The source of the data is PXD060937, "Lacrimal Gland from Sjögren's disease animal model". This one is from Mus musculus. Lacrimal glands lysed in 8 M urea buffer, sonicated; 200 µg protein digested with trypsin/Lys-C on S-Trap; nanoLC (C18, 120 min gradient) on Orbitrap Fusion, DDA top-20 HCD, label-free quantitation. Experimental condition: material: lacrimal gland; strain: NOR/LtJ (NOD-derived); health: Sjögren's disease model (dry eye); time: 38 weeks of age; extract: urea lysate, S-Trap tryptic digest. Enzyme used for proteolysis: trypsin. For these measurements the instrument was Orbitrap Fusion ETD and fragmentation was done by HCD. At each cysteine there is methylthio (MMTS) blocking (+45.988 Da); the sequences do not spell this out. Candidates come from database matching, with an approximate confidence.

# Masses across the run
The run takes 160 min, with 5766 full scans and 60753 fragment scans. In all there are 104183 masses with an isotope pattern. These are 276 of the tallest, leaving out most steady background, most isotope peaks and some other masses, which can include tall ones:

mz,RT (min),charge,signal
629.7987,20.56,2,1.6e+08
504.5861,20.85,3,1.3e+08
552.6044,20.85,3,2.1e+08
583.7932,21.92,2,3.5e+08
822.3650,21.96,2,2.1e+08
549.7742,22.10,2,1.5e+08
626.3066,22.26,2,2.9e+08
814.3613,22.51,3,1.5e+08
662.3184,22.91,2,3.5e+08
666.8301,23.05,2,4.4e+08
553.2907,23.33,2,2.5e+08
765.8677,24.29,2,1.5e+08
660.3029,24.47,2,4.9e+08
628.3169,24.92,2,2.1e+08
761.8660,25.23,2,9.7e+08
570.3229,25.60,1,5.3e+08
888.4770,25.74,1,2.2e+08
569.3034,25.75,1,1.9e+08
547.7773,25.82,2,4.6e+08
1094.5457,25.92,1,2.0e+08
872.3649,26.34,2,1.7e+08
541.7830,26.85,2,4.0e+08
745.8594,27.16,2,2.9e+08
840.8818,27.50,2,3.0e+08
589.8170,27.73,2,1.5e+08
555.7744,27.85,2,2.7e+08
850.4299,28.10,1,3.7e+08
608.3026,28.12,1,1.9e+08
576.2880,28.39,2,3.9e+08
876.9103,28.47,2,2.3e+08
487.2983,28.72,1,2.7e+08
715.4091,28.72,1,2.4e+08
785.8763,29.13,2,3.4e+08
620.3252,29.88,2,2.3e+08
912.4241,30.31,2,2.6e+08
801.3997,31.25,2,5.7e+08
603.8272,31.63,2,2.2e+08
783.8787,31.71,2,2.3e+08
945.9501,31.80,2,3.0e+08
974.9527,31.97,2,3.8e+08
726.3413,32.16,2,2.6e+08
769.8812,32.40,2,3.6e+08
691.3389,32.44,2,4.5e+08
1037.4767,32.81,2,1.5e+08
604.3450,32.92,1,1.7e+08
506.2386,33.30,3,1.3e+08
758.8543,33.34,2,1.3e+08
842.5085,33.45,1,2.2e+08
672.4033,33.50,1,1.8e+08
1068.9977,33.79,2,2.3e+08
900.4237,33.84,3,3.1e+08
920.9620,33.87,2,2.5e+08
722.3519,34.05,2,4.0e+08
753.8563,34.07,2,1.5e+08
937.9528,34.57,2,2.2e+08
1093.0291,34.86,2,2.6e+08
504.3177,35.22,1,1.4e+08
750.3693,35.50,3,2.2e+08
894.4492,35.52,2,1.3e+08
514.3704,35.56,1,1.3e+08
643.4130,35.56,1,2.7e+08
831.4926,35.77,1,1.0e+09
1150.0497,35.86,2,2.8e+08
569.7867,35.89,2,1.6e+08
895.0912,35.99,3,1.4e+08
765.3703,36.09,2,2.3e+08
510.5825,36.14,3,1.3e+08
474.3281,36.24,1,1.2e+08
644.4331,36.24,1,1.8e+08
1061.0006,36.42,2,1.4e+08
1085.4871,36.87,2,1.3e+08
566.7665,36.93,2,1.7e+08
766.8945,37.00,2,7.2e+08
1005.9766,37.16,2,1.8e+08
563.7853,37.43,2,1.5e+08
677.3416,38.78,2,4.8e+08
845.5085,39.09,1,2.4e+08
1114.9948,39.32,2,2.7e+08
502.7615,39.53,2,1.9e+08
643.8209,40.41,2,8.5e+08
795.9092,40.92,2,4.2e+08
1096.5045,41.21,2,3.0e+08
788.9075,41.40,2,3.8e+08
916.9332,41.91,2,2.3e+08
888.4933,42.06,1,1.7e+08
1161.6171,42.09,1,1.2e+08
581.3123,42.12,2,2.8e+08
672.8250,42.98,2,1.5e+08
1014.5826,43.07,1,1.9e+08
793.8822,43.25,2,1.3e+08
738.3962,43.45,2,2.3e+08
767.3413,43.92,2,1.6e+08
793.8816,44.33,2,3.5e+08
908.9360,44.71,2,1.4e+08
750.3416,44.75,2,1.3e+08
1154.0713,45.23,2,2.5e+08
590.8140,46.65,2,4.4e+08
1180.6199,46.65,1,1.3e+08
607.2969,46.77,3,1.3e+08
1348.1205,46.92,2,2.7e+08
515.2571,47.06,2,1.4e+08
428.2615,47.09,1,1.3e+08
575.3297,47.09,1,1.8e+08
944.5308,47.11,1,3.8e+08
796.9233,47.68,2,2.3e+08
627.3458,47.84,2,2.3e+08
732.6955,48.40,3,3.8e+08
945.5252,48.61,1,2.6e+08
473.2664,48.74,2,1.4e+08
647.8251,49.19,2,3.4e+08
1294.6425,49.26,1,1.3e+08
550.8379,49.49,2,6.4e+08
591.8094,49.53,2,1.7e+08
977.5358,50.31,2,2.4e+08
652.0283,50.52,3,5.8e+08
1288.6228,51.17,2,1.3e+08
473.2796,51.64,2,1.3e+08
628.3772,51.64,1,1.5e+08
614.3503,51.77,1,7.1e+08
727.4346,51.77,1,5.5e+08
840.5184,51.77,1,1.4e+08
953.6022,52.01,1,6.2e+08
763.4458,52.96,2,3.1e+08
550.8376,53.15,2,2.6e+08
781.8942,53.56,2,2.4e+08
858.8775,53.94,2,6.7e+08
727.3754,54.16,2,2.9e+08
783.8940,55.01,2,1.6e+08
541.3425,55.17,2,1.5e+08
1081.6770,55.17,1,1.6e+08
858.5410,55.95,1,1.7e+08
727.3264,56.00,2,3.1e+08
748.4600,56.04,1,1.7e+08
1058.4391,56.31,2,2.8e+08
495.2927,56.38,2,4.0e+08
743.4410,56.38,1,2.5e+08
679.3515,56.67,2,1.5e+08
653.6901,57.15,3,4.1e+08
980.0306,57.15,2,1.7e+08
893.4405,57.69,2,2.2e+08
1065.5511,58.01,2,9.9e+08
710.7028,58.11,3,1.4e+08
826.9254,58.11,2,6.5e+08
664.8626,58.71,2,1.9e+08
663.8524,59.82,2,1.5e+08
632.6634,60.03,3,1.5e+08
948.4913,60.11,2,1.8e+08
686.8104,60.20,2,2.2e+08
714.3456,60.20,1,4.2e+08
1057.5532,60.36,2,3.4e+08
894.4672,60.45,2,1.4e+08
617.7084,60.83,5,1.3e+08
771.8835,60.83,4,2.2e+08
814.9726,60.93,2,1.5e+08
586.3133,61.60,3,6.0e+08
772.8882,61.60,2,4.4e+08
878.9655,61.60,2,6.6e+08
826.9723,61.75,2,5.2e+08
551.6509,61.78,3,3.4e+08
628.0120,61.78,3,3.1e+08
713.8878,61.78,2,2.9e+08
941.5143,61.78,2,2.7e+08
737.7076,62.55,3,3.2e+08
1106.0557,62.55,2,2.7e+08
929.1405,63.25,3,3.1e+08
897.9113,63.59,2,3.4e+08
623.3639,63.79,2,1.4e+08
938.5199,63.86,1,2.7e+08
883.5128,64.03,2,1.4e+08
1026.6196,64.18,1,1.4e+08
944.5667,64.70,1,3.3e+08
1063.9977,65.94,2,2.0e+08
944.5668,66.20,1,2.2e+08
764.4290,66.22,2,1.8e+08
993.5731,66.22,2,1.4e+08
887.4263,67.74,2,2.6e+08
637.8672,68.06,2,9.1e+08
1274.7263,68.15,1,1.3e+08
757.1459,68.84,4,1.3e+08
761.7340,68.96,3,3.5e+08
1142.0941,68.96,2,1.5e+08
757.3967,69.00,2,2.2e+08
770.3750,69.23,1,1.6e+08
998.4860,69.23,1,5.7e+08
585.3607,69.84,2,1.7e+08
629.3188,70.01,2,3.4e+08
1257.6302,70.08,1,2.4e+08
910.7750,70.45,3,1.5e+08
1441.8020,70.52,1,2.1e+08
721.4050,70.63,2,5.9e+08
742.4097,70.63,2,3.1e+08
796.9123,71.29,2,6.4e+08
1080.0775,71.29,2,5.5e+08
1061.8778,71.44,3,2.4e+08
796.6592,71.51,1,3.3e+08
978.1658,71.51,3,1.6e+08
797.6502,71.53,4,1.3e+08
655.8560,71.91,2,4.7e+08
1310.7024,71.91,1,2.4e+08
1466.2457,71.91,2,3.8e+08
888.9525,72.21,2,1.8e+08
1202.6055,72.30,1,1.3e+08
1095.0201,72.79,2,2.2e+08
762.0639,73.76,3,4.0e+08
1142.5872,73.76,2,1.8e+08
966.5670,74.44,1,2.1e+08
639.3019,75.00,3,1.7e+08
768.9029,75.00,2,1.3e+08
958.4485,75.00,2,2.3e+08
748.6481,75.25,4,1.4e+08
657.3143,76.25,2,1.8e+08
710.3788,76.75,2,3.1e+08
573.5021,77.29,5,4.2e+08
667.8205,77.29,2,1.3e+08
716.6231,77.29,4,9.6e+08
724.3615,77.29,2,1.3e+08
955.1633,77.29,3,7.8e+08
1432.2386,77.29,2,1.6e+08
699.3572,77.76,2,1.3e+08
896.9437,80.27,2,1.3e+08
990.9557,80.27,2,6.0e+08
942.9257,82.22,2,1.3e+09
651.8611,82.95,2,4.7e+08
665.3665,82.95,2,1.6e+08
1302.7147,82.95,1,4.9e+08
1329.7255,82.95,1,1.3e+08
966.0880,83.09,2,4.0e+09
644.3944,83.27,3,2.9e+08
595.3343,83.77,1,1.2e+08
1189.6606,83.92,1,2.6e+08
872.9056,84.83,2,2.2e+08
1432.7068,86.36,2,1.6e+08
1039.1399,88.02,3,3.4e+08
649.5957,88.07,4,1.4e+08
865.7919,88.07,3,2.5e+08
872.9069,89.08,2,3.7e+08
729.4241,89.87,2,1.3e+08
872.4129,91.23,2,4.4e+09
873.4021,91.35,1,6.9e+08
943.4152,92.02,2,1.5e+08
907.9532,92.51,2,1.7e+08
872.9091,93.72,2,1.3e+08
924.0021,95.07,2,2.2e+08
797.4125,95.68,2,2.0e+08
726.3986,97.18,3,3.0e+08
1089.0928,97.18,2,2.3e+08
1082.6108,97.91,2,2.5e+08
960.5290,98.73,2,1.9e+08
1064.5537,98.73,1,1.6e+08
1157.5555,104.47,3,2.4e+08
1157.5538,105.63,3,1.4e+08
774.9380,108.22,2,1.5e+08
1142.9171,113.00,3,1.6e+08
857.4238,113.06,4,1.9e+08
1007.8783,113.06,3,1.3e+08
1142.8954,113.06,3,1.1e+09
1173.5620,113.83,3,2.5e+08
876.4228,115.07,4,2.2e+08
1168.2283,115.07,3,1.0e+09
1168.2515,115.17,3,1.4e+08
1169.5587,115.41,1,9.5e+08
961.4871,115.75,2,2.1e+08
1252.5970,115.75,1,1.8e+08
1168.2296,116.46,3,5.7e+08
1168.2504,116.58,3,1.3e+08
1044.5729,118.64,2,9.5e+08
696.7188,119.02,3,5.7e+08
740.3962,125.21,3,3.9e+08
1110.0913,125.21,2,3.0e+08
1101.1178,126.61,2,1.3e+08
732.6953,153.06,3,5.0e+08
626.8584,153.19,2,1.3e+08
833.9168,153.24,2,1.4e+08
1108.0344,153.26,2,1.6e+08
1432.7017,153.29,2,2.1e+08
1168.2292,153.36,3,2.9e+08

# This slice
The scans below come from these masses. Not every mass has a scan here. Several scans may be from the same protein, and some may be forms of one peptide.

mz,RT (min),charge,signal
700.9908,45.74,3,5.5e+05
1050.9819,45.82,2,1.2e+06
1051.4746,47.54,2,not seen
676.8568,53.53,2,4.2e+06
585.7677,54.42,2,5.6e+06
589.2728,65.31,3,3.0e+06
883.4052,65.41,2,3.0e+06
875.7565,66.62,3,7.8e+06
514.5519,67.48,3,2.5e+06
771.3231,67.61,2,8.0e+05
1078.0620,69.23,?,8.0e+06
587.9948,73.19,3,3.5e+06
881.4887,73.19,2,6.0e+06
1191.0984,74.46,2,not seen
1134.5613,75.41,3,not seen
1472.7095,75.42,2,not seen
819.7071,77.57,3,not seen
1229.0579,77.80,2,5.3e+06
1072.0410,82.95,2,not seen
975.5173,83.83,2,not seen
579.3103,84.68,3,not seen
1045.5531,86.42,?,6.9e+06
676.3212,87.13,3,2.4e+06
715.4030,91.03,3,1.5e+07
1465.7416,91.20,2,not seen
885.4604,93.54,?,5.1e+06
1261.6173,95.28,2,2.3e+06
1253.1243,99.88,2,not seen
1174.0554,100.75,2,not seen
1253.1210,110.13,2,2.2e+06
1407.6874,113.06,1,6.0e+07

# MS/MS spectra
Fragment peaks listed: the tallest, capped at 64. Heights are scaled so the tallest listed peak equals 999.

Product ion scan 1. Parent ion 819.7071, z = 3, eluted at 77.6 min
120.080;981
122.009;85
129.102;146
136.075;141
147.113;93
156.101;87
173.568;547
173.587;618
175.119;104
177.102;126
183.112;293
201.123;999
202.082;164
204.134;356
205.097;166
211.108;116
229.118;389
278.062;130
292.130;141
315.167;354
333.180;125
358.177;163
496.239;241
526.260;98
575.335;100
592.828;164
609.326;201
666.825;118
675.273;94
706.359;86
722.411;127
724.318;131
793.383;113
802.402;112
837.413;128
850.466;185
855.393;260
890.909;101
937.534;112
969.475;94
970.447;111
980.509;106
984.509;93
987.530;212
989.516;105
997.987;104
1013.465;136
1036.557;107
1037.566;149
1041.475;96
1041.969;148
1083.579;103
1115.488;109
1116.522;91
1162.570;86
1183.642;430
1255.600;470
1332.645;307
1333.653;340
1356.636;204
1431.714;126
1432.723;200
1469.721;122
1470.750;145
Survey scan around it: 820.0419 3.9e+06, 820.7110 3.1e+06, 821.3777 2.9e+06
Marked peaks:
ion	m/z
y1	147.113
y2	204.134
y3	333.180
y4	496.239
y5	609.326
y6	722.411
y7	850.466
y8	987.530
y10	1183.642
y11	1332.645
y11++	666.825
y12	1431.714
y19++	1041.475
b2	229.118
y1-H2O	129.102
y3-H2O	315.167
b2-H2O	211.108
b3-H2O	358.177
a2	201.123
int FG-CO	177.102
int GSG	202.082
int FG	205.097
int CQ	278.062
int FGS	292.130
int PVHQI	575.335
imm F	120.080
imm Y	136.075
y19++ 13C	1041.969
y11 13C	1333.653
y12 13C	1432.723
Candidate: EVFGSGTACQVCPVHQILYEGK
Reliability: very high
From: Branched-chain-amino-acid aminotransferase, mitochondrial (Bcat2, O35855)

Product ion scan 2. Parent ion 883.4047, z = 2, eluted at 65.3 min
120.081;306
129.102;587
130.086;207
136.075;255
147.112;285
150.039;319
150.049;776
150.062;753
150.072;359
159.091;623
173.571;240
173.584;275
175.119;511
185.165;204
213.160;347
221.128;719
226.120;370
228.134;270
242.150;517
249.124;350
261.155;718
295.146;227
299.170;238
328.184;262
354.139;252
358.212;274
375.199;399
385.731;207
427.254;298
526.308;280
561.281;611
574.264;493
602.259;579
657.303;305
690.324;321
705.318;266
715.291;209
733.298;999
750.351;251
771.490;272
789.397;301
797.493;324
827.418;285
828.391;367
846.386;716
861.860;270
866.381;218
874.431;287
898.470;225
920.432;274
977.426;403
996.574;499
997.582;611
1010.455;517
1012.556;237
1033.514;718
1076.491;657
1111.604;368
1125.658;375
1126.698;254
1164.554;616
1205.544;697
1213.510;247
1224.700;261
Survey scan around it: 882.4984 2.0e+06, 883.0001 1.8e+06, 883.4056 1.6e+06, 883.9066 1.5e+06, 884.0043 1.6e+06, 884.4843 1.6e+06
Marked peaks:
ion	m/z
y1	147.112
y2	261.155
y3	375.199
y4	561.281
y5	690.324
y6	789.397
y7	920.432
y8	1033.514
y9	1164.554
b2	249.124
b5	602.259
b6	733.298
b7	846.386
b8	977.426
b9	1076.491
b10	1205.544
y1-H2O	129.102
y1-NH3	130.086
y9-NH3++	574.264
y12-H2O++	750.351
b6-H2O	715.291
a2	221.128
int TDH	354.139
imm F	120.081
imm W	159.091
Candidate: TFTDHMLMVEWNNK
Reliability: very high
From: Branched-chain-amino-acid aminotransferase, mitochondrial (Bcat2, O35855)

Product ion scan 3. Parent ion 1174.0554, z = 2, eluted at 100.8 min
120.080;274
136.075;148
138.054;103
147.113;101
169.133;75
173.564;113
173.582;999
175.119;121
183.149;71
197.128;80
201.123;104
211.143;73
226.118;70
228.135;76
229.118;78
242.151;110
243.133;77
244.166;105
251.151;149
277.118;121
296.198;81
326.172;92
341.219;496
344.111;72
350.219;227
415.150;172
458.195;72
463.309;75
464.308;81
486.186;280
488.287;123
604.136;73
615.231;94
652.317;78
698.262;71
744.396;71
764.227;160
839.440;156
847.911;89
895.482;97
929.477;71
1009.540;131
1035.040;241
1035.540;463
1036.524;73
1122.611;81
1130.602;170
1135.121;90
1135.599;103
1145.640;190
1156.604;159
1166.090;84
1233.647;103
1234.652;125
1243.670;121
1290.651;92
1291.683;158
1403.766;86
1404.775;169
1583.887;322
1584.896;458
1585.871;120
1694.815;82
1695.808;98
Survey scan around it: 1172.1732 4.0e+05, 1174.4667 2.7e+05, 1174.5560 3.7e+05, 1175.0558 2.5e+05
Marked peaks:
ion	m/z
y1	147.113
y2	244.166
y3	341.219
y4	488.287
y11	1145.640
y15	1583.887
y20++	1035.040
b7	764.227
y18-NH3++	929.477
b5-H2O	604.136
int LGG	228.135
int PDL	326.172
int CPP	344.111
int PPCA	415.150
int PPCAA	486.186
imm F	120.080
y20++ 13C	1035.540
y15 13C	1584.896
Candidate: ECPPCAAPDLLGGPSVFIFPPK
Reliability: high
From: Ig-like domain-containing protein (Q9D8L4)

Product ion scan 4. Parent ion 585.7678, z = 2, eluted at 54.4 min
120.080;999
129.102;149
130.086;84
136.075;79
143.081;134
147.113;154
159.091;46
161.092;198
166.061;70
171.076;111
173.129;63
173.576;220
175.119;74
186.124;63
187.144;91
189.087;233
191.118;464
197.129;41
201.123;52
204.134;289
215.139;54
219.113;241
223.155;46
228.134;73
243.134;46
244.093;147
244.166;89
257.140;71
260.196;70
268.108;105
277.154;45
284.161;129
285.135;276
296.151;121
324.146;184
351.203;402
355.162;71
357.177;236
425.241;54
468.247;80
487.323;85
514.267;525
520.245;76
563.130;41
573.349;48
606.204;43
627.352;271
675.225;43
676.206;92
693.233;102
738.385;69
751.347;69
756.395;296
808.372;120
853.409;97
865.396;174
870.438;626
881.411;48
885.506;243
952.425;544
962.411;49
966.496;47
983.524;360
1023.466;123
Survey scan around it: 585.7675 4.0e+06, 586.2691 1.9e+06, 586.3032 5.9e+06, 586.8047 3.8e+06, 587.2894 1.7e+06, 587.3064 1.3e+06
Marked peaks:
ion	m/z
y1	147.113
y2	260.196
y4	487.323
y6	751.347
y7	808.372
y8	865.396
y9	952.425
y10	1023.466
b2	219.113
y1-H2O	129.102
y1-NH3	130.086
a2	191.118
imm F	120.080
Candidate: FASGGCDNLIK
Reliability: very high
From: Protein SEC13 homolog (Sec13, Q9D1M0)

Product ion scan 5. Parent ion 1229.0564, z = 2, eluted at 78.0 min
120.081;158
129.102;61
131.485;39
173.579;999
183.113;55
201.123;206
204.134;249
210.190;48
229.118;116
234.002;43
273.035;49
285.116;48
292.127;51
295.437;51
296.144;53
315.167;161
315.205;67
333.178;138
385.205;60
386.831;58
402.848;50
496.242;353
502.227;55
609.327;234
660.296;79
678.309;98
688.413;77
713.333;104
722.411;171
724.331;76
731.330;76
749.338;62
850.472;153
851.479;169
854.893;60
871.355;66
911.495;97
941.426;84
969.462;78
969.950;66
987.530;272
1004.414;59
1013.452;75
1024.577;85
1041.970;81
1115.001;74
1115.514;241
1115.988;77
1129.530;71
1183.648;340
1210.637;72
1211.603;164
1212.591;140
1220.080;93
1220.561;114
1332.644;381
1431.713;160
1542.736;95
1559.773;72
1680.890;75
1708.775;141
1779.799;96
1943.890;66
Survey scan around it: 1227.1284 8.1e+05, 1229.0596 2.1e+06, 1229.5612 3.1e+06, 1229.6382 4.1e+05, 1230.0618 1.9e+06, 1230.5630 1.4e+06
Same neutral mass as scan 1, at another charge and at about the same time. Shared peaks include that scan's y4, y5, y6, y7, y8, y10, y11 and y12.
Marked peaks:
ion	m/z
y2	204.134
y3	333.178
y4	496.242
y5	609.327
y6	722.411
y7	850.472
y8	987.530
y10	1183.648
y11	1332.644
y12	1431.713
y13	1559.773
y14	1708.775
y14++	854.893
y15	1779.799
y20++	1115.001
b2	229.118
b7	678.309
b8	749.338
y1-H2O	129.102
y3-H2O	315.167
y13-NH3	1542.736
b5-H2O	502.227
b7-H2O	660.296
b8-H2O	731.330
b18-H2O	1943.890
a2	201.123
parent-NH3++	1220.561
int PVHQIL	688.413
imm F	120.081
Candidate: EVFGSGTACQVCPVHQILYEGK
Reliability: very high
From: Branched-chain-amino-acid aminotransferase, mitochondrial (Bcat2, O35855)

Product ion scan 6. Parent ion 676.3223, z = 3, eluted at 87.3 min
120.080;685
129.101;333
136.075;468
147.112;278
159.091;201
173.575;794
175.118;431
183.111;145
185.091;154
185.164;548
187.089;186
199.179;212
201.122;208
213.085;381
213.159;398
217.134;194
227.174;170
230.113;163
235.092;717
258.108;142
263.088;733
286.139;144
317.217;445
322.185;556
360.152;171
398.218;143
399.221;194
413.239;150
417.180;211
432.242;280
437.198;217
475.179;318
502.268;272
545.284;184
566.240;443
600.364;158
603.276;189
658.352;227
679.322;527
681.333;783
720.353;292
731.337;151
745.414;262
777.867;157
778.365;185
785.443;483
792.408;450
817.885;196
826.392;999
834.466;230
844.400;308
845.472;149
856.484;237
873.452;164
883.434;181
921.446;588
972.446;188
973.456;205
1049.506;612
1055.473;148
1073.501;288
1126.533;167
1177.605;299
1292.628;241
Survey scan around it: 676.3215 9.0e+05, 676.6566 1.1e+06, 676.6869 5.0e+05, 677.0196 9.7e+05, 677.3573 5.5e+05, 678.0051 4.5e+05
Marked peaks:
ion	m/z
y1	175.118
y3	437.198
y4	566.240
y5	679.322
y6	792.408
y7	921.446
y8	1049.506
y9	1177.605
y10	1292.628
y11++	720.353
y12++	777.867
y13++	826.392
b2	263.088
y13-NH3++	817.885
a2	235.092
int PDF	360.152
int PDFD	475.179
int PDFDK	603.276
int PDFDKQ	731.337
imm F	120.080
y12++ 13C	778.365
Candidate: LCLPDFDKQELLECIR
Reliability: very high
From: Branched-chain-amino-acid aminotransferase, mitochondrial (Bcat2, O35855)

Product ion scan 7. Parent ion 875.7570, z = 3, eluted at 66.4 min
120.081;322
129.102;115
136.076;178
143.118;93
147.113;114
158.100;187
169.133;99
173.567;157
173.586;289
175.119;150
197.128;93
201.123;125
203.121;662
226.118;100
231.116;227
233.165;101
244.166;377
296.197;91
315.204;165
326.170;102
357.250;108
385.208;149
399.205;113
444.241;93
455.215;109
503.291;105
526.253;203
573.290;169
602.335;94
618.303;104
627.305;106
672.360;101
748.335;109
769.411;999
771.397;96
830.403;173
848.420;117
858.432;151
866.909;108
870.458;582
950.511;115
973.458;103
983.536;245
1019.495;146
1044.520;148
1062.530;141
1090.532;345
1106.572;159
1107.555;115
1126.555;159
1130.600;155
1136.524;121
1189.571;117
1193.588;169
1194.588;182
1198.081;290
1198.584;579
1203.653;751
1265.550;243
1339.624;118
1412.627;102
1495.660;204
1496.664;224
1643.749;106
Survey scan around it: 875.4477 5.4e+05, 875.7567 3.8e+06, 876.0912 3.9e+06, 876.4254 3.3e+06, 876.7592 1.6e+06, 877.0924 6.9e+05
Marked peaks:
ion	m/z
y1	147.113
y2	244.166
y3	315.204
y4	444.241
y5	573.290
y6	672.360
y7	769.411
y7++	385.208
y8	870.458
y9	983.536
y10	1130.600
y18++	1044.520
y21++	1198.081
b2	231.116
b8	848.420
b13	1495.660
b13++	748.335
y1-H2O	129.102
y21-NH3++	1189.571
b8-H2O	830.403
a2	203.121
int PV-CO	169.133
int PV	197.128
int PVE	326.170
int PVEE	455.215
int PVEEA	526.253
imm F	120.081
imm Y	136.076
y21++ 13C	1198.584
b13 13C	1496.664
Candidate: MVGSYGPRPEEYEFLTPVEEAPK
Reliability: very high
From: Rho GDP-dissociation inhibitor 2 (Arhgdib, Q61599)

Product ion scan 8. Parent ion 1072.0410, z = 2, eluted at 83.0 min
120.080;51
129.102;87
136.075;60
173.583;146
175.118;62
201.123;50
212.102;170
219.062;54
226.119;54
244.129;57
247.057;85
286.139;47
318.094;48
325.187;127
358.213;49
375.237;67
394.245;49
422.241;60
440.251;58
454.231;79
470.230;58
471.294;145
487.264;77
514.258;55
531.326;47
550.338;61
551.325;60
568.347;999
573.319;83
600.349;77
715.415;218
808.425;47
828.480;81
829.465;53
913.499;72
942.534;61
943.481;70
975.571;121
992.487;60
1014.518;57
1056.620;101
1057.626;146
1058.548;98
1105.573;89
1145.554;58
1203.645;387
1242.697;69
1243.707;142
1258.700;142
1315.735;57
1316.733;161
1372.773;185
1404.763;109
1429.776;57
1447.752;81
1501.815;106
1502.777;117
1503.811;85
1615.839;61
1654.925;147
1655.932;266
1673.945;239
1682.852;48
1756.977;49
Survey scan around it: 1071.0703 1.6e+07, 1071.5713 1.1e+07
Marked peaks:
ion	m/z
y4	471.294
y5	568.347
y6	715.415
y8	975.571
y11	1258.700
y12	1315.735
y13	1372.773
y14	1501.815
y17++	913.499
b2	247.057
b3	318.094
y1-H2O	129.102
y5-NH3	551.325
y9-NH3	1057.626
a2	219.062
int GGP	212.102
int PNL	325.187
int IFP	358.213
int PPNI	422.241
int PNLE	454.231
imm F	120.080
Candidate: CPAPNLEGGPSVFIFPPNIK
Reliability: very high
From: a variant or close relative of Ig-like domain-containing protein (Q9D8L4)
Further peaks fit a co-eluting peptide: EASVTPSNLWGGQGLLGVSIR/2 at m/z 1071.07, with y1 175.118, y3 375.237, y5 531.326, y11 1056.620, y12 1242.697

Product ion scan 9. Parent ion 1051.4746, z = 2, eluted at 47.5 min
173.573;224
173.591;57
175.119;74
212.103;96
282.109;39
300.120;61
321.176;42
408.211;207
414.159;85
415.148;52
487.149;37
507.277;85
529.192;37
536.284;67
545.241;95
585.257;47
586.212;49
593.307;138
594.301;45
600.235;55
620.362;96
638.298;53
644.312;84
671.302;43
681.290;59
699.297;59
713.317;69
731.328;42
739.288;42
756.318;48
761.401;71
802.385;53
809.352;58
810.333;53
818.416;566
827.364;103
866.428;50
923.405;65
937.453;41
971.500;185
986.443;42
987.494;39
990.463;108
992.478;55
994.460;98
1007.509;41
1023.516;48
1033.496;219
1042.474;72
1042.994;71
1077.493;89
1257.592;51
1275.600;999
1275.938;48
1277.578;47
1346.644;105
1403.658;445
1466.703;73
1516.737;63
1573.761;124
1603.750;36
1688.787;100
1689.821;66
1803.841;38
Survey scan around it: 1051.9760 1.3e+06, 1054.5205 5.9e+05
Marked peaks:
ion	m/z
y1	175.119
y4	536.284
y5	593.307
y7	761.401
y8	818.416
y10	990.463
y11	1077.493
y13	1275.600
y13++	638.298
y14	1346.644
y15	1403.658
y16	1516.737
y17	1573.761
y18	1688.787
y19	1803.841
y21++	994.460
b2	212.103
b4	414.159
b5	529.192
b6	586.212
b7	699.297
b8	756.318
b9	827.364
y13-H2O	1257.592
b3-NH3	282.109
b7-H2O	681.290
b8-NH3	739.288
b9-H2O	809.352
b9-NH3	810.333
a7	671.302
parent-H2O++	1042.474
int PSD	300.120
int PSDN(deam)	415.148
int PSDN(deam)GI	585.257
Candidate: NPSDN(deam)GIGAPTSGDGPAGPYTR
Reliability: high
From: Acidic mammalian chitinase (Chia, Q91XA9)

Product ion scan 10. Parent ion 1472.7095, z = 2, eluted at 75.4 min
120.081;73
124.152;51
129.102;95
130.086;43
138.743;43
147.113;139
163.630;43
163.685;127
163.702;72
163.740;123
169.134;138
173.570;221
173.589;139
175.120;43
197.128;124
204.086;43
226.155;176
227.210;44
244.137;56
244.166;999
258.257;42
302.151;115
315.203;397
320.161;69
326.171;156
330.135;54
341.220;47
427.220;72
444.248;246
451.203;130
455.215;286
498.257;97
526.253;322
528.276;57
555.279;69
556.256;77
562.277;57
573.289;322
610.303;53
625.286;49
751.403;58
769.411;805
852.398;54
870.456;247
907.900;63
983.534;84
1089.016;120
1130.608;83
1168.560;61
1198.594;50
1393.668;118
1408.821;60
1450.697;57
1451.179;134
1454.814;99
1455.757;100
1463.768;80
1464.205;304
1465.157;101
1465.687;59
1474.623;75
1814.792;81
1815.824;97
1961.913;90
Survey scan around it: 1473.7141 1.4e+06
Compared with scan 7, this peptide measures about 319.16 Da heavier. Recurring here: that scan's y2, y3, y4, y5, y7, y8, y9 and y10. Moved by the same mass, divided by the ion's charge: scan 7's b13 to 1814.792 (b16 here), b13++ to 907.900 (b16++ here).
Marked peaks:
ion	m/z
y1	147.113
y2	244.166
y3	315.203
y4	444.248
y5	573.289
y7	769.411
y8	870.456
y9	983.534
y10	1130.608
b3	320.161
b4	451.203
b13	1393.668
b16	1814.792
b16++	907.900
y1-H2O	129.102
y1-NH3	130.086
y2-H2O	226.155
y4-NH3	427.220
y5-H2O	555.279
y5-NH3	556.256
y7-H2O	751.403
b3-H2O	302.151
parent-NH3++	1464.205
int PV-CO	169.134
int PV	197.128
int PVE	326.171
int PVEE	455.215
int PVEEA	526.253
imm F	120.081
Candidate: ATFMVGSYGPRPEEYEFLTPVEEAPK
Reliability: high
From: Rho GDP-dissociation inhibitor 2 (Arhgdib, Q61599)

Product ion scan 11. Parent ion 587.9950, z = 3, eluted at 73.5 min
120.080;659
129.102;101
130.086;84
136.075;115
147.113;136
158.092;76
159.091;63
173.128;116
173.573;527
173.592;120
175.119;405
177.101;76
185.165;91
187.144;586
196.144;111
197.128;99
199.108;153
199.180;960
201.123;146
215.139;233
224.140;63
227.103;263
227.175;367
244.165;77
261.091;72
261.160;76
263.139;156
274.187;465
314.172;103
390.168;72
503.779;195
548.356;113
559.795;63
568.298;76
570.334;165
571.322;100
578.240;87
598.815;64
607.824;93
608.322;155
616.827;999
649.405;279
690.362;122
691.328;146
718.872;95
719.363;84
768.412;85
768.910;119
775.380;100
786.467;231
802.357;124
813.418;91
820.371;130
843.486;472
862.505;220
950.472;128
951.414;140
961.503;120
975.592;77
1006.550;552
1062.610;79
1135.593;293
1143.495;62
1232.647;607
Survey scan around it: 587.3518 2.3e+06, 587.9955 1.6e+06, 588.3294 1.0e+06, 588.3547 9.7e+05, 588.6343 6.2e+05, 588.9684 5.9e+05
Marked peaks:
ion	m/z
y1	175.119
y4	548.356
y5	649.405
y6	786.467
y7	843.486
y8	1006.550
y8++	503.779
y9	1135.593
y9++	568.298
y10	1232.647
y10++	616.827
y11++	690.362
y12++	718.872
y13++	768.412
b2	227.175
y1-NH3	158.092
b11-H2O++	598.815
a2	199.180
int PE-CO	199.108
int PE	227.103
int FI	261.160
int PEY	390.168
imm F	120.080
imm Y	136.075
y13++ 13C	768.910
Candidate: LIVGFPEYGHTFILR
Reliability: very high
From: Acidic mammalian chitinase (Chia, Q91XA9)

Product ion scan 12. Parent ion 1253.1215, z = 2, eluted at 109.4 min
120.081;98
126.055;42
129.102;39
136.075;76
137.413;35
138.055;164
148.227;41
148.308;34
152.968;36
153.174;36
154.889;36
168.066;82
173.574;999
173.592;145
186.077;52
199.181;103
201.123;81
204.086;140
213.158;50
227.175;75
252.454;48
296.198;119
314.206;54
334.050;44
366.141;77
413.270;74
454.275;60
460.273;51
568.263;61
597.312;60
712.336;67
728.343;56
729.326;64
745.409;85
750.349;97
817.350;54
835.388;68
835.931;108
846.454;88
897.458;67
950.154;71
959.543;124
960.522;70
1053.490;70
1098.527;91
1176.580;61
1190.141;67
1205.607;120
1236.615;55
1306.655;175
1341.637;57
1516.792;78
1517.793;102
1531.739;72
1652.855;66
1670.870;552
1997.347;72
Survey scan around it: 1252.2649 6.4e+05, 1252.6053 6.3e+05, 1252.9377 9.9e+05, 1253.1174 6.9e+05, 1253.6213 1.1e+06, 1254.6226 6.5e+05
Marked peaks:
ion	m/z
y4	460.273
y7	745.409
y8	846.454
y9	959.543
y11	1205.607
y12	1306.655
y14	1516.792
y16	1670.870
y16++	835.931
b2	201.123
b3	314.206
b4	413.270
y1-H2O	129.102
y16-H2O	1652.855
b3-H2O	296.198
b8-H2O	817.350
y14 13C	1517.793
Candidate: LSLVCDSAPGPITMDLTGDLEALK
Reliability: high
From: Rho GDP-dissociation inhibitor 2 (Arhgdib, Q61599)

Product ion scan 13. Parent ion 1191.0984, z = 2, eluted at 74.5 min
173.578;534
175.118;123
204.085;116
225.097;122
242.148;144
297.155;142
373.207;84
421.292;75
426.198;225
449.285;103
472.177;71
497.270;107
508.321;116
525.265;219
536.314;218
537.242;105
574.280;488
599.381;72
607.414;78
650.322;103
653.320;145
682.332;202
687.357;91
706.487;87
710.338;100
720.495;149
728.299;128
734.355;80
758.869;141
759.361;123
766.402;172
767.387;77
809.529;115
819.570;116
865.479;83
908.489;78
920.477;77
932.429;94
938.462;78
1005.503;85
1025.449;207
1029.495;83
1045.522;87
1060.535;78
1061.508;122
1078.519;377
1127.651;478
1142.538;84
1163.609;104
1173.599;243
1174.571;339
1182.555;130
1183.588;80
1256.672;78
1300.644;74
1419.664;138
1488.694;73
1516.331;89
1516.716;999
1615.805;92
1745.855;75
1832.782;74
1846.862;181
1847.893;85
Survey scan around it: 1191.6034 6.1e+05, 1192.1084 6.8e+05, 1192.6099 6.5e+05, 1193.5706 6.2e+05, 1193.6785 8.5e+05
Marked peaks:
ion	m/z
y1	175.118
y5	682.332
y8	1025.449
y12	1419.664
y12++	710.338
y13	1516.716
y13++	758.869
y14	1615.805
b3	242.148
b8	766.402
b9	865.479
y19-H2O++	1061.508
int PAQ	297.155
int PAQE	426.198
int PAQEV	525.265
Candidate: GAIVPAQEVPPPTVPMDYSWAR
Reliability: high
From: ATP-citrate synthase (Acly, Q91V92)

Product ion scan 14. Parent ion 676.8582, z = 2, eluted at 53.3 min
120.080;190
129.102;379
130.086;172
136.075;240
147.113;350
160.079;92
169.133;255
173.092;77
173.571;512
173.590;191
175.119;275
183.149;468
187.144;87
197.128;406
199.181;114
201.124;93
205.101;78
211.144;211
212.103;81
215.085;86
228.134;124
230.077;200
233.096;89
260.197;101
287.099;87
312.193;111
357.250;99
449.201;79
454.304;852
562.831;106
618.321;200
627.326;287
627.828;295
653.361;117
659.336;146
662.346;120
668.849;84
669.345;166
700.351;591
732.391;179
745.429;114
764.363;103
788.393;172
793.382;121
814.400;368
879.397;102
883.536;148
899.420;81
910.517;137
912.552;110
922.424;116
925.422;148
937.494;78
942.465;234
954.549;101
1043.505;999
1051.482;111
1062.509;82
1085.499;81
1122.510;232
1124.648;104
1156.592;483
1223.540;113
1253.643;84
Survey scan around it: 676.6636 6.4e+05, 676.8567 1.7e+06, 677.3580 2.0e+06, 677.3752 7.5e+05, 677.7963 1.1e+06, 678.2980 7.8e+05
Marked peaks:
ion	m/z
y1	147.113
y2	260.197
y3	357.250
y4	454.304
y6	700.351
y7	814.400
y8	942.465
y9	1043.505
y10	1156.592
y11	1253.643
y11++	627.326
b2	197.128
b6	653.361
b8	899.420
y1-H2O	129.102
y1-NH3	130.086
y8-NH3	925.422
y11-H2O++	618.321
a2	169.133
int PI-CO	183.149
int PI	211.144
int NP	212.103
int PIT	312.193
y11++ 13C	627.828
Candidate: VPITQNPCPPLK
Reliability: very high
From: Ig-like domain-containing protein (Q9D8L4)

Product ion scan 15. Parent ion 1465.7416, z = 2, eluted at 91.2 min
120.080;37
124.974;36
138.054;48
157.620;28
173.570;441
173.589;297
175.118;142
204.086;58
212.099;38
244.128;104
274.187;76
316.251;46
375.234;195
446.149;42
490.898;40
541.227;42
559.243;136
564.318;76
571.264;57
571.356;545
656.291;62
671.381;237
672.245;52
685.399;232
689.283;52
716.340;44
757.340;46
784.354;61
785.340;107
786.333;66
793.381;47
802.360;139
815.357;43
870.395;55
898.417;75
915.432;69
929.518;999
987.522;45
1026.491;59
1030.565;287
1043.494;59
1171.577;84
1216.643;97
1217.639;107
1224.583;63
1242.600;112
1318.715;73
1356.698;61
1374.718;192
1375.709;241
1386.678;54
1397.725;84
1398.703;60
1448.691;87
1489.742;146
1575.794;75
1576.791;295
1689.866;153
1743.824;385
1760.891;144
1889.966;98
Marked peaks:
ion	m/z
y1	175.118
y2	274.187
y3	375.234
y5	571.356
y6	685.399
y8	929.518
y9	1030.565
y10	1216.643
y12	1374.718
y14	1575.794
b3	244.128
b8	802.360
b9	915.432
b10	1043.494
b12	1242.600
y12-H2O	1356.698
b7-NH3	656.291
b8-H2O	784.354
b8-NH3	785.340
b9-NH3	898.417
b12-H2O	1224.583
int SDNE	446.149
imm F	120.080
y10 13C	1217.639
y12 13C	1375.709
Candidate: SGVISDNELQQALSNGTWTPFNPVTVR
Reliability: very high
From: Programmed cell death protein 6 (Pdcd6, P12815)

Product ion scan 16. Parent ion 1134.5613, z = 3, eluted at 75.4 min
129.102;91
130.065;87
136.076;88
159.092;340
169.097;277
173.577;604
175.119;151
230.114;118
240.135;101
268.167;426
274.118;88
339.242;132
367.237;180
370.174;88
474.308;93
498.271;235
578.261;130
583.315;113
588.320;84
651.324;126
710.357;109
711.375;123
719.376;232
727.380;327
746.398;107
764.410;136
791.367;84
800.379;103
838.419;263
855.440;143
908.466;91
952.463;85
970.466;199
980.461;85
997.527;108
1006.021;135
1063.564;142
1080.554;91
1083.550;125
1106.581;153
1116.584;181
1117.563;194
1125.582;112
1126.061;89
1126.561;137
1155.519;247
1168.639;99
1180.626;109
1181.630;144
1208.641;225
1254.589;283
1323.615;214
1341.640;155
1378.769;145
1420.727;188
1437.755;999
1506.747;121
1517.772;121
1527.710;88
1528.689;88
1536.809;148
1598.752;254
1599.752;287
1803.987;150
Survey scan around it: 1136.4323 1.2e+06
Marked peaks:
ion	m/z
y2	230.114
y7	727.380
y8	855.440
y9	970.466
y10	1083.550
y14	1437.755
y14++	719.376
y15	1536.809
y18	1803.987
b6	651.324
b7	764.410
b11	1155.519
b11++	578.261
b12	1254.589
b13	1341.640
b14	1527.710
b15	1598.752
y7-NH3	710.357
y8-NH3	838.419
y9-H2O	952.463
y14-NH3	1420.727
b7-H2O	746.398
b13-H2O	1323.615
b15-NH3++	791.367
int AP	169.097
int APA	240.135
int PAV	268.167
int PAVV	367.237
int QPSG	370.174
int PSGQK	498.271
int PGSLID	583.315
imm W	159.092
b15 13C	1599.752
Candidate: INNAHTIGCNAVSWAPAVVPGSLIDQPSGQKPN
Reliability: high
From: Protein SEC13 homolog (Sec13, Q9D1M0)

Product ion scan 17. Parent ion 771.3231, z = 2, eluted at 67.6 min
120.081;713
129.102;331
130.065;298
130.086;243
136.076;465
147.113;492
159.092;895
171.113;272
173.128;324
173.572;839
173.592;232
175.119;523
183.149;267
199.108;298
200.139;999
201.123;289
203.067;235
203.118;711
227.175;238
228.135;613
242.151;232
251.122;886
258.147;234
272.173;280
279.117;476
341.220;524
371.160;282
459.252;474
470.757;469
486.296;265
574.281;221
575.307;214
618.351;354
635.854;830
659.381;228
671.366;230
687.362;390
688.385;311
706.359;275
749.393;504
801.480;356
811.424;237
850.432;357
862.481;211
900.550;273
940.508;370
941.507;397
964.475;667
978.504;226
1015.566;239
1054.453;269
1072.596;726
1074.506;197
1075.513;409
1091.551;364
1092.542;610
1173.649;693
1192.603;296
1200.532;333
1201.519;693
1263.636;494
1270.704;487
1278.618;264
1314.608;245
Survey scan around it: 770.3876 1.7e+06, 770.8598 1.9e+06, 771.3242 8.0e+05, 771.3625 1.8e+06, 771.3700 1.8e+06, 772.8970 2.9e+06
Marked peaks:
ion	m/z
y1	175.119
y3	459.252
y4	574.281
y5	687.362
y6	850.432
y7	964.475
y8	1092.542
y9	1278.618
y8-NH3	1075.513
imm F	120.081
imm Y	136.076
imm W	159.092
Candidate: NCWQNYLDFHR
Reliability: very high
From: Cytochrome c oxidase subunit 6B1 (Cox6b1, P56391)
Further peaks fit a co-eluting peptide: FMATNDLMTELQK/2 at m/z 771.37, with b2 279.117, y5 618.351, y6 749.393, y7 862.481, y9 1091.551, y10 1192.603, y11 1263.636

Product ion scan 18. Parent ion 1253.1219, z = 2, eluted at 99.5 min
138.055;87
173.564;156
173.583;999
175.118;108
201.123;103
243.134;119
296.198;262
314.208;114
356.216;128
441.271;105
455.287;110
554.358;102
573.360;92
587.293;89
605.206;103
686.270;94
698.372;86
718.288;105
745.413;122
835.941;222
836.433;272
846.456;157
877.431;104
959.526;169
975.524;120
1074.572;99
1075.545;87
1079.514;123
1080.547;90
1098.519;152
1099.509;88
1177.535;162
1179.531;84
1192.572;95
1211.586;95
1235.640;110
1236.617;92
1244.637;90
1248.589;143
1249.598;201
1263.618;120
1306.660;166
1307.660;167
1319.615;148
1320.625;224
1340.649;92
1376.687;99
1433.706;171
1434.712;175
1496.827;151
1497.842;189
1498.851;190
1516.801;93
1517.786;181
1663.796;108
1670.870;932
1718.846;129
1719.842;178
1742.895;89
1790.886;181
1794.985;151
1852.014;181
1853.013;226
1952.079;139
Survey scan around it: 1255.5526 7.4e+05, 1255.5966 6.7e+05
Same precursor as scan 12, but 10 min earlier. Recurring here: that scan's b2, b3, y7, y8, y12, y14, y16 and y16++.
Marked peaks:
ion	m/z
y5	573.360
y7	745.413
y8	846.456
y10	1074.572
y12	1306.660
y14	1516.801
y16	1670.870
y16++	835.941
b2	201.123
b3	314.208
b3-H2O	296.198
y12 13C	1307.660
Candidate: LSLVCDSAPGPITMDLTGDLEALK
Reliability: high
From: Rho GDP-dissociation inhibitor 2 (Arhgdib, Q61599)

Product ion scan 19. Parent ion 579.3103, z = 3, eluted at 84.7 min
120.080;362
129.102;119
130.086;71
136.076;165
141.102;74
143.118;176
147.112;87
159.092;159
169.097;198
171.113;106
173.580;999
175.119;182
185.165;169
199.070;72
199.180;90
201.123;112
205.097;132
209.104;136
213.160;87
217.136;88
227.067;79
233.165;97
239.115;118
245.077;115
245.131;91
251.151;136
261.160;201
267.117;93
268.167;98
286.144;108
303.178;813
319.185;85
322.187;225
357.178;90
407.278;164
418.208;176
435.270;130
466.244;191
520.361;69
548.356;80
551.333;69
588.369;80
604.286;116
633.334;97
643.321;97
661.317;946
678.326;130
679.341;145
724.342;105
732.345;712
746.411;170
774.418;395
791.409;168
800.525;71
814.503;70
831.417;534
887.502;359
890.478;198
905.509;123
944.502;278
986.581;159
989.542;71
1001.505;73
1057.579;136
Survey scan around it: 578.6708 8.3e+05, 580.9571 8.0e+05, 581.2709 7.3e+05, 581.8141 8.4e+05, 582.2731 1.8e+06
Marked peaks:
ion	m/z
y1	175.119
y2	303.178
y3	418.208
y4	604.286
y5	661.317
y6	732.345
y7	831.417
y8	944.502
y9	1057.579
y11++	633.334
b2	245.077
b6	679.341
b8	905.509
b2-H2O	227.067
b7-H2O	774.418
b8-H2O	887.502
b9-H2O	986.581
int VA-CO	143.118
int VA	171.113
int IV-CO	185.165
int AH	209.104
int IV	213.160
int HL	251.151
int LAH	322.187
int LLAH	435.270
imm W	159.092
Candidate: EDLLAHLIVAGWDQR
Reliability: very high
From: Proteasome subunit beta type-9 (Psmb9, P28076)

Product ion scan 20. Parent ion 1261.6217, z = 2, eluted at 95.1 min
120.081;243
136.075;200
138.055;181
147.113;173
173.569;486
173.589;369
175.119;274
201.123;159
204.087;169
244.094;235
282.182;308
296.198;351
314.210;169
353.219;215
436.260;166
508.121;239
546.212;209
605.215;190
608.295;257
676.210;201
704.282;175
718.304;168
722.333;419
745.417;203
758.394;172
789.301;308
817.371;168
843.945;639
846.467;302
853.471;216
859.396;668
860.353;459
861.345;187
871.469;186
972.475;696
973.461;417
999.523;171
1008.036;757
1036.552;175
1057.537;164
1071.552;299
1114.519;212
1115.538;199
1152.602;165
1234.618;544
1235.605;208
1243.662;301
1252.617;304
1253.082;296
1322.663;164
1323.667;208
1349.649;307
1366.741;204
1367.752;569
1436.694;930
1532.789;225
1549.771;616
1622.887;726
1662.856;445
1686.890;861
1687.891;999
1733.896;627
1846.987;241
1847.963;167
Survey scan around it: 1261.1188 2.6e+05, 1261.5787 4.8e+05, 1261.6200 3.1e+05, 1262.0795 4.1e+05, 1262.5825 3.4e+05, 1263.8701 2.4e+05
Marked peaks:
ion	m/z
y1	147.113
y7	745.417
y8	846.467
y12	1322.663
y14	1532.789
y16	1686.890
y16++	843.945
b2	201.123
b3	314.210
y10-NH3	1057.537
y14-NH3++	758.394
y16-CH4SO	1622.887
b3-H2O	296.198
b8-H2O	817.371
parent-NH3++	1252.617
y12 13C	1323.667
y16 13C	1687.891
Candidate: LSLVCDSAPGPITM(ox)DLTGDLEALK selected as M+1
Reliability: high
From: Rho GDP-dissociation inhibitor 2 (Arhgdib, Q61599)

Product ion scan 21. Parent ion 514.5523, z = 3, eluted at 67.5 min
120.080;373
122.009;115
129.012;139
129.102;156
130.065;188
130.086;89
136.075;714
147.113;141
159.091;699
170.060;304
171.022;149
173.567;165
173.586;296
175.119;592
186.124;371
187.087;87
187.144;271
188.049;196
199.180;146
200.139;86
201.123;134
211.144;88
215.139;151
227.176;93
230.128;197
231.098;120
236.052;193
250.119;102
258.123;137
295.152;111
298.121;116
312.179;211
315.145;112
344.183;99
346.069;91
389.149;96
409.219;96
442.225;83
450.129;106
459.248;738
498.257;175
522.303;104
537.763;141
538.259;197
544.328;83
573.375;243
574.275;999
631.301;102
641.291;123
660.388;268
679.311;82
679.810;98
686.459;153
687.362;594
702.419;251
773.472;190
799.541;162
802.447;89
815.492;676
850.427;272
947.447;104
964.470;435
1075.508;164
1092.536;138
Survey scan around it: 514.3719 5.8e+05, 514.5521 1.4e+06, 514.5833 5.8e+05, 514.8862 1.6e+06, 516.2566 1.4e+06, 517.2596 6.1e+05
The same neutral mass as scan 17, at another charge and at about the same time. The peaks in common include scan 17's y1, y3, y4, y5, y6, y7 and y8.
Marked peaks:
ion	m/z
y1	175.119
y2	312.179
y3	459.248
y3++	230.128
y4	574.275
y5	687.362
y5++	344.183
y6	850.427
y7	964.470
y8	1092.536
b3	450.129
y2-NH3	295.152
y3-NH3	442.225
y7-NH3	947.447
y8-NH3	1075.508
y8-H2O++	537.763
y8-NH3++	538.259
y9-NH3++	631.301
a2	236.052
int WQ	315.145
imm F	120.080
imm Y	136.075
imm W	159.091
Candidate: NCWQNYLDFHR
Reliability: very high
From: Cytochrome c oxidase subunit 6B1 (Cox6b1, P56391)

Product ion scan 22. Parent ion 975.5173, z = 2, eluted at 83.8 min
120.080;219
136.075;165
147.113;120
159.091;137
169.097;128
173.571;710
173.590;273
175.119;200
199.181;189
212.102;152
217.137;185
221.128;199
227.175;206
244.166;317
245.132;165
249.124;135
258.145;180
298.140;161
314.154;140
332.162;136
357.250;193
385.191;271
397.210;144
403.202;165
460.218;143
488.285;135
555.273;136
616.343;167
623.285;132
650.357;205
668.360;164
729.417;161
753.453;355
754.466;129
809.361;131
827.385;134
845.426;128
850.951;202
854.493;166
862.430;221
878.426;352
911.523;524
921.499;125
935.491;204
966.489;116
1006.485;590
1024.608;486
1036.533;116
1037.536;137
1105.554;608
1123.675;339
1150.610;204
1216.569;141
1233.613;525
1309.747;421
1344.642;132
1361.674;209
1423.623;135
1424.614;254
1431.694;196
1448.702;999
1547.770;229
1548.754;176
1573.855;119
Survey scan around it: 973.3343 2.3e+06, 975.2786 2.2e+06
Marked peaks:
ion	m/z
y1	147.113
y2	244.166
y3	357.250
y7	753.453
y8	854.493
y9	911.523
y10	1024.608
y11	1123.675
y12	1309.747
y14	1573.855
b2	249.124
b4-H2O	460.218
b5-H2O	623.285
b6-H2O	809.361
a2	221.128
int PQ(deam)A	298.140
int PQ(deam)AV	397.210
imm F	120.080
imm Y	136.075
imm W	159.091
Candidate: TFQTYWVLGTPQ(deam)AVLPK
Reliability: high
From: 5'-3' exonuclease PLD4 (Pld4, Q8BG07)

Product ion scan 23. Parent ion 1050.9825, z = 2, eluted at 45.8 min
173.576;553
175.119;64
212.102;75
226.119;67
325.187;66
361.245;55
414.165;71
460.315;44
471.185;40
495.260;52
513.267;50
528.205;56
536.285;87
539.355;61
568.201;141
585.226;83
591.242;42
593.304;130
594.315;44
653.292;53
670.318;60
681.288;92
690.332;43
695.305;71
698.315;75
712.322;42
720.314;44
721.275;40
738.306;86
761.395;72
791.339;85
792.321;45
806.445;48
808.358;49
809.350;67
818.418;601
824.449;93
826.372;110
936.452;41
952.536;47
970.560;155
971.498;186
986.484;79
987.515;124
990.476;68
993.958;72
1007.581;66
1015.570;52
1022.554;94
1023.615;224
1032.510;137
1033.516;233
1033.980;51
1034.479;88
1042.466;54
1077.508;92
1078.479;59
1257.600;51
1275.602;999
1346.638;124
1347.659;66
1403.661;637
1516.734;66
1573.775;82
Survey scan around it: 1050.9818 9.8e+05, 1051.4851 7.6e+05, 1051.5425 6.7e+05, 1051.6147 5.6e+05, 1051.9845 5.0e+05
Compared with scan 9, this peptide measures about 0.98 Da lighter. Recurring here: that scan's y8, y10, y11, y13, y14, y15, y16 and y17. Moved by the same mass, divided by the ion's charge: scan 9's b5 to 528.205, b6 to 585.226, b7 to 698.315, b9 to 826.372, y21++ to 993.958.
Marked peaks:
ion	m/z
y1	175.119
y4	536.285
y5	593.304
y7	761.395
y8	818.418
y10	990.476
y11	1077.508
y13	1275.602
y14	1346.638
y15	1403.661
y16	1516.734
y17	1573.775
y21++	993.958
b2	212.102
b4	414.165
b5	528.205
b6	585.226
b7	698.315
b9	826.372
y13-H2O	1257.600
b6-NH3	568.201
b7-NH3	681.288
b8-NH3	738.306
b9-H2O	808.358
b9-NH3	809.350
a7	670.318
parent-NH3++	1042.466
int GAP	226.119
int PSDNG	471.185
Candidate: NPSDNGIGAPTSGDGPAGPYTR
Reliability: very high
From: Acidic mammalian chitinase (Chia, Q91XA9)

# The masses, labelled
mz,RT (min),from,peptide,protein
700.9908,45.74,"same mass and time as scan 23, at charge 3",NPSDNGIGAPTSGDGPAGPYTR,Chia
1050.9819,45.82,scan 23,NPSDNGIGAPTSGDGPAGPYTR,Chia
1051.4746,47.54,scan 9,NPSDN(deam)GIGAPTSGDGPAGPYTR,Chia
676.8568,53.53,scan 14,VPITQNPCPPLK,Ig-like domain-containing protein (Q9D8L4)
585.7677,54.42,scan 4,FASGGCDNLIK,Sec13
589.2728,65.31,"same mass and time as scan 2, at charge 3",TFTDHMLMVEWNNK,Bcat2
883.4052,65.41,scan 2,TFTDHMLMVEWNNK,Bcat2
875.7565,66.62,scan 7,MVGSYGPRPEEYEFLTPVEEAPK,Arhgdib
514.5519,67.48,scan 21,NCWQNYLDFHR,Cox6b1
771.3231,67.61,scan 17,NCWQNYLDFHR,Cox6b1
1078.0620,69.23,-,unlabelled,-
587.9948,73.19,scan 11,LIVGFPEYGHTFILR,Chia
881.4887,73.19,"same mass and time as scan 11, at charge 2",LIVGFPEYGHTFILR,Chia
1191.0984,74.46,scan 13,GAIVPAQEVPPPTVPMDYSWAR,Acly
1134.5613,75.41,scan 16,INNAHTIGCNAVSWAPAVVPGSLIDQPSGQKPN,Sec13
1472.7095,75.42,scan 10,ATFMVGSYGPRPEEYEFLTPVEEAPK,Arhgdib
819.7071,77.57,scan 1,EVFGSGTACQVCPVHQILYEGK,Bcat2
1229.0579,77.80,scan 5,EVFGSGTACQVCPVHQILYEGK,Bcat2
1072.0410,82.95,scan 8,CPAPNLEGGPSVFIFPPNIK,a variant or close relative of Ig-like domain-containing protein (Q9D8L4)
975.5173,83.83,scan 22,TFQTYWVLGTPQ(deam)AVLPK,Pld4
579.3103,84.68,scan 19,EDLLAHLIVAGWDQR,Psmb9
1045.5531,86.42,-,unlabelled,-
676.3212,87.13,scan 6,LCLPDFDKQELLECIR,Bcat2
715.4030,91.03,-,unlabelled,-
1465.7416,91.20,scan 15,SGVISDNELQQALSNGTWTPFNPVTVR,Pdcd6
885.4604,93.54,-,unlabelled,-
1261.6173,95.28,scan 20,LSLVCDSAPGPITM(ox)DLTGDLEALK selected as M+1,Arhgdib
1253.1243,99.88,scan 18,LSLVCDSAPGPITMDLTGDLEALK,Arhgdib
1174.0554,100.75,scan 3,ECPPCAAPDLLGGPSVFIFPPK,Ig-like domain-containing protein (Q9D8L4)
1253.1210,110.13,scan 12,LSLVCDSAPGPITMDLTGDLEALK,Arhgdib
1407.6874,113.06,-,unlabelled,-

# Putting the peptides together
- Scans 1, 2, 5 and 6: 3 peptides of Branched-chain-amino-acid aminotransferase, mitochondrial (Bcat2, O35855). These scans cover residues 60-73, 135-150 and 335-356 of its 393 residues.
- Scans 3, 8 and 14: 3 peptides of Ig-like domain-containing protein (Q9D8L4) or of its close relatives.
- Scans 4 and 16: 2 peptides of Protein SEC13 homolog (Sec13, Q9D1M0). These scans cover residues 145-177 and 182-192 of its 322 residues.
- Scans 7, 10, 12, 18 and 20: 3 peptides of Rho GDP-dissociation inhibitor 2 (Arhgdib, Q61599). These scans cover residues 71-94 and 138-163 of its 200 residues.
- Scans 9, 11 and 23: 2 peptides of Acidic mammalian chitinase (Chia, Q91XA9). These scans cover residues 260-296 of its 473 residues.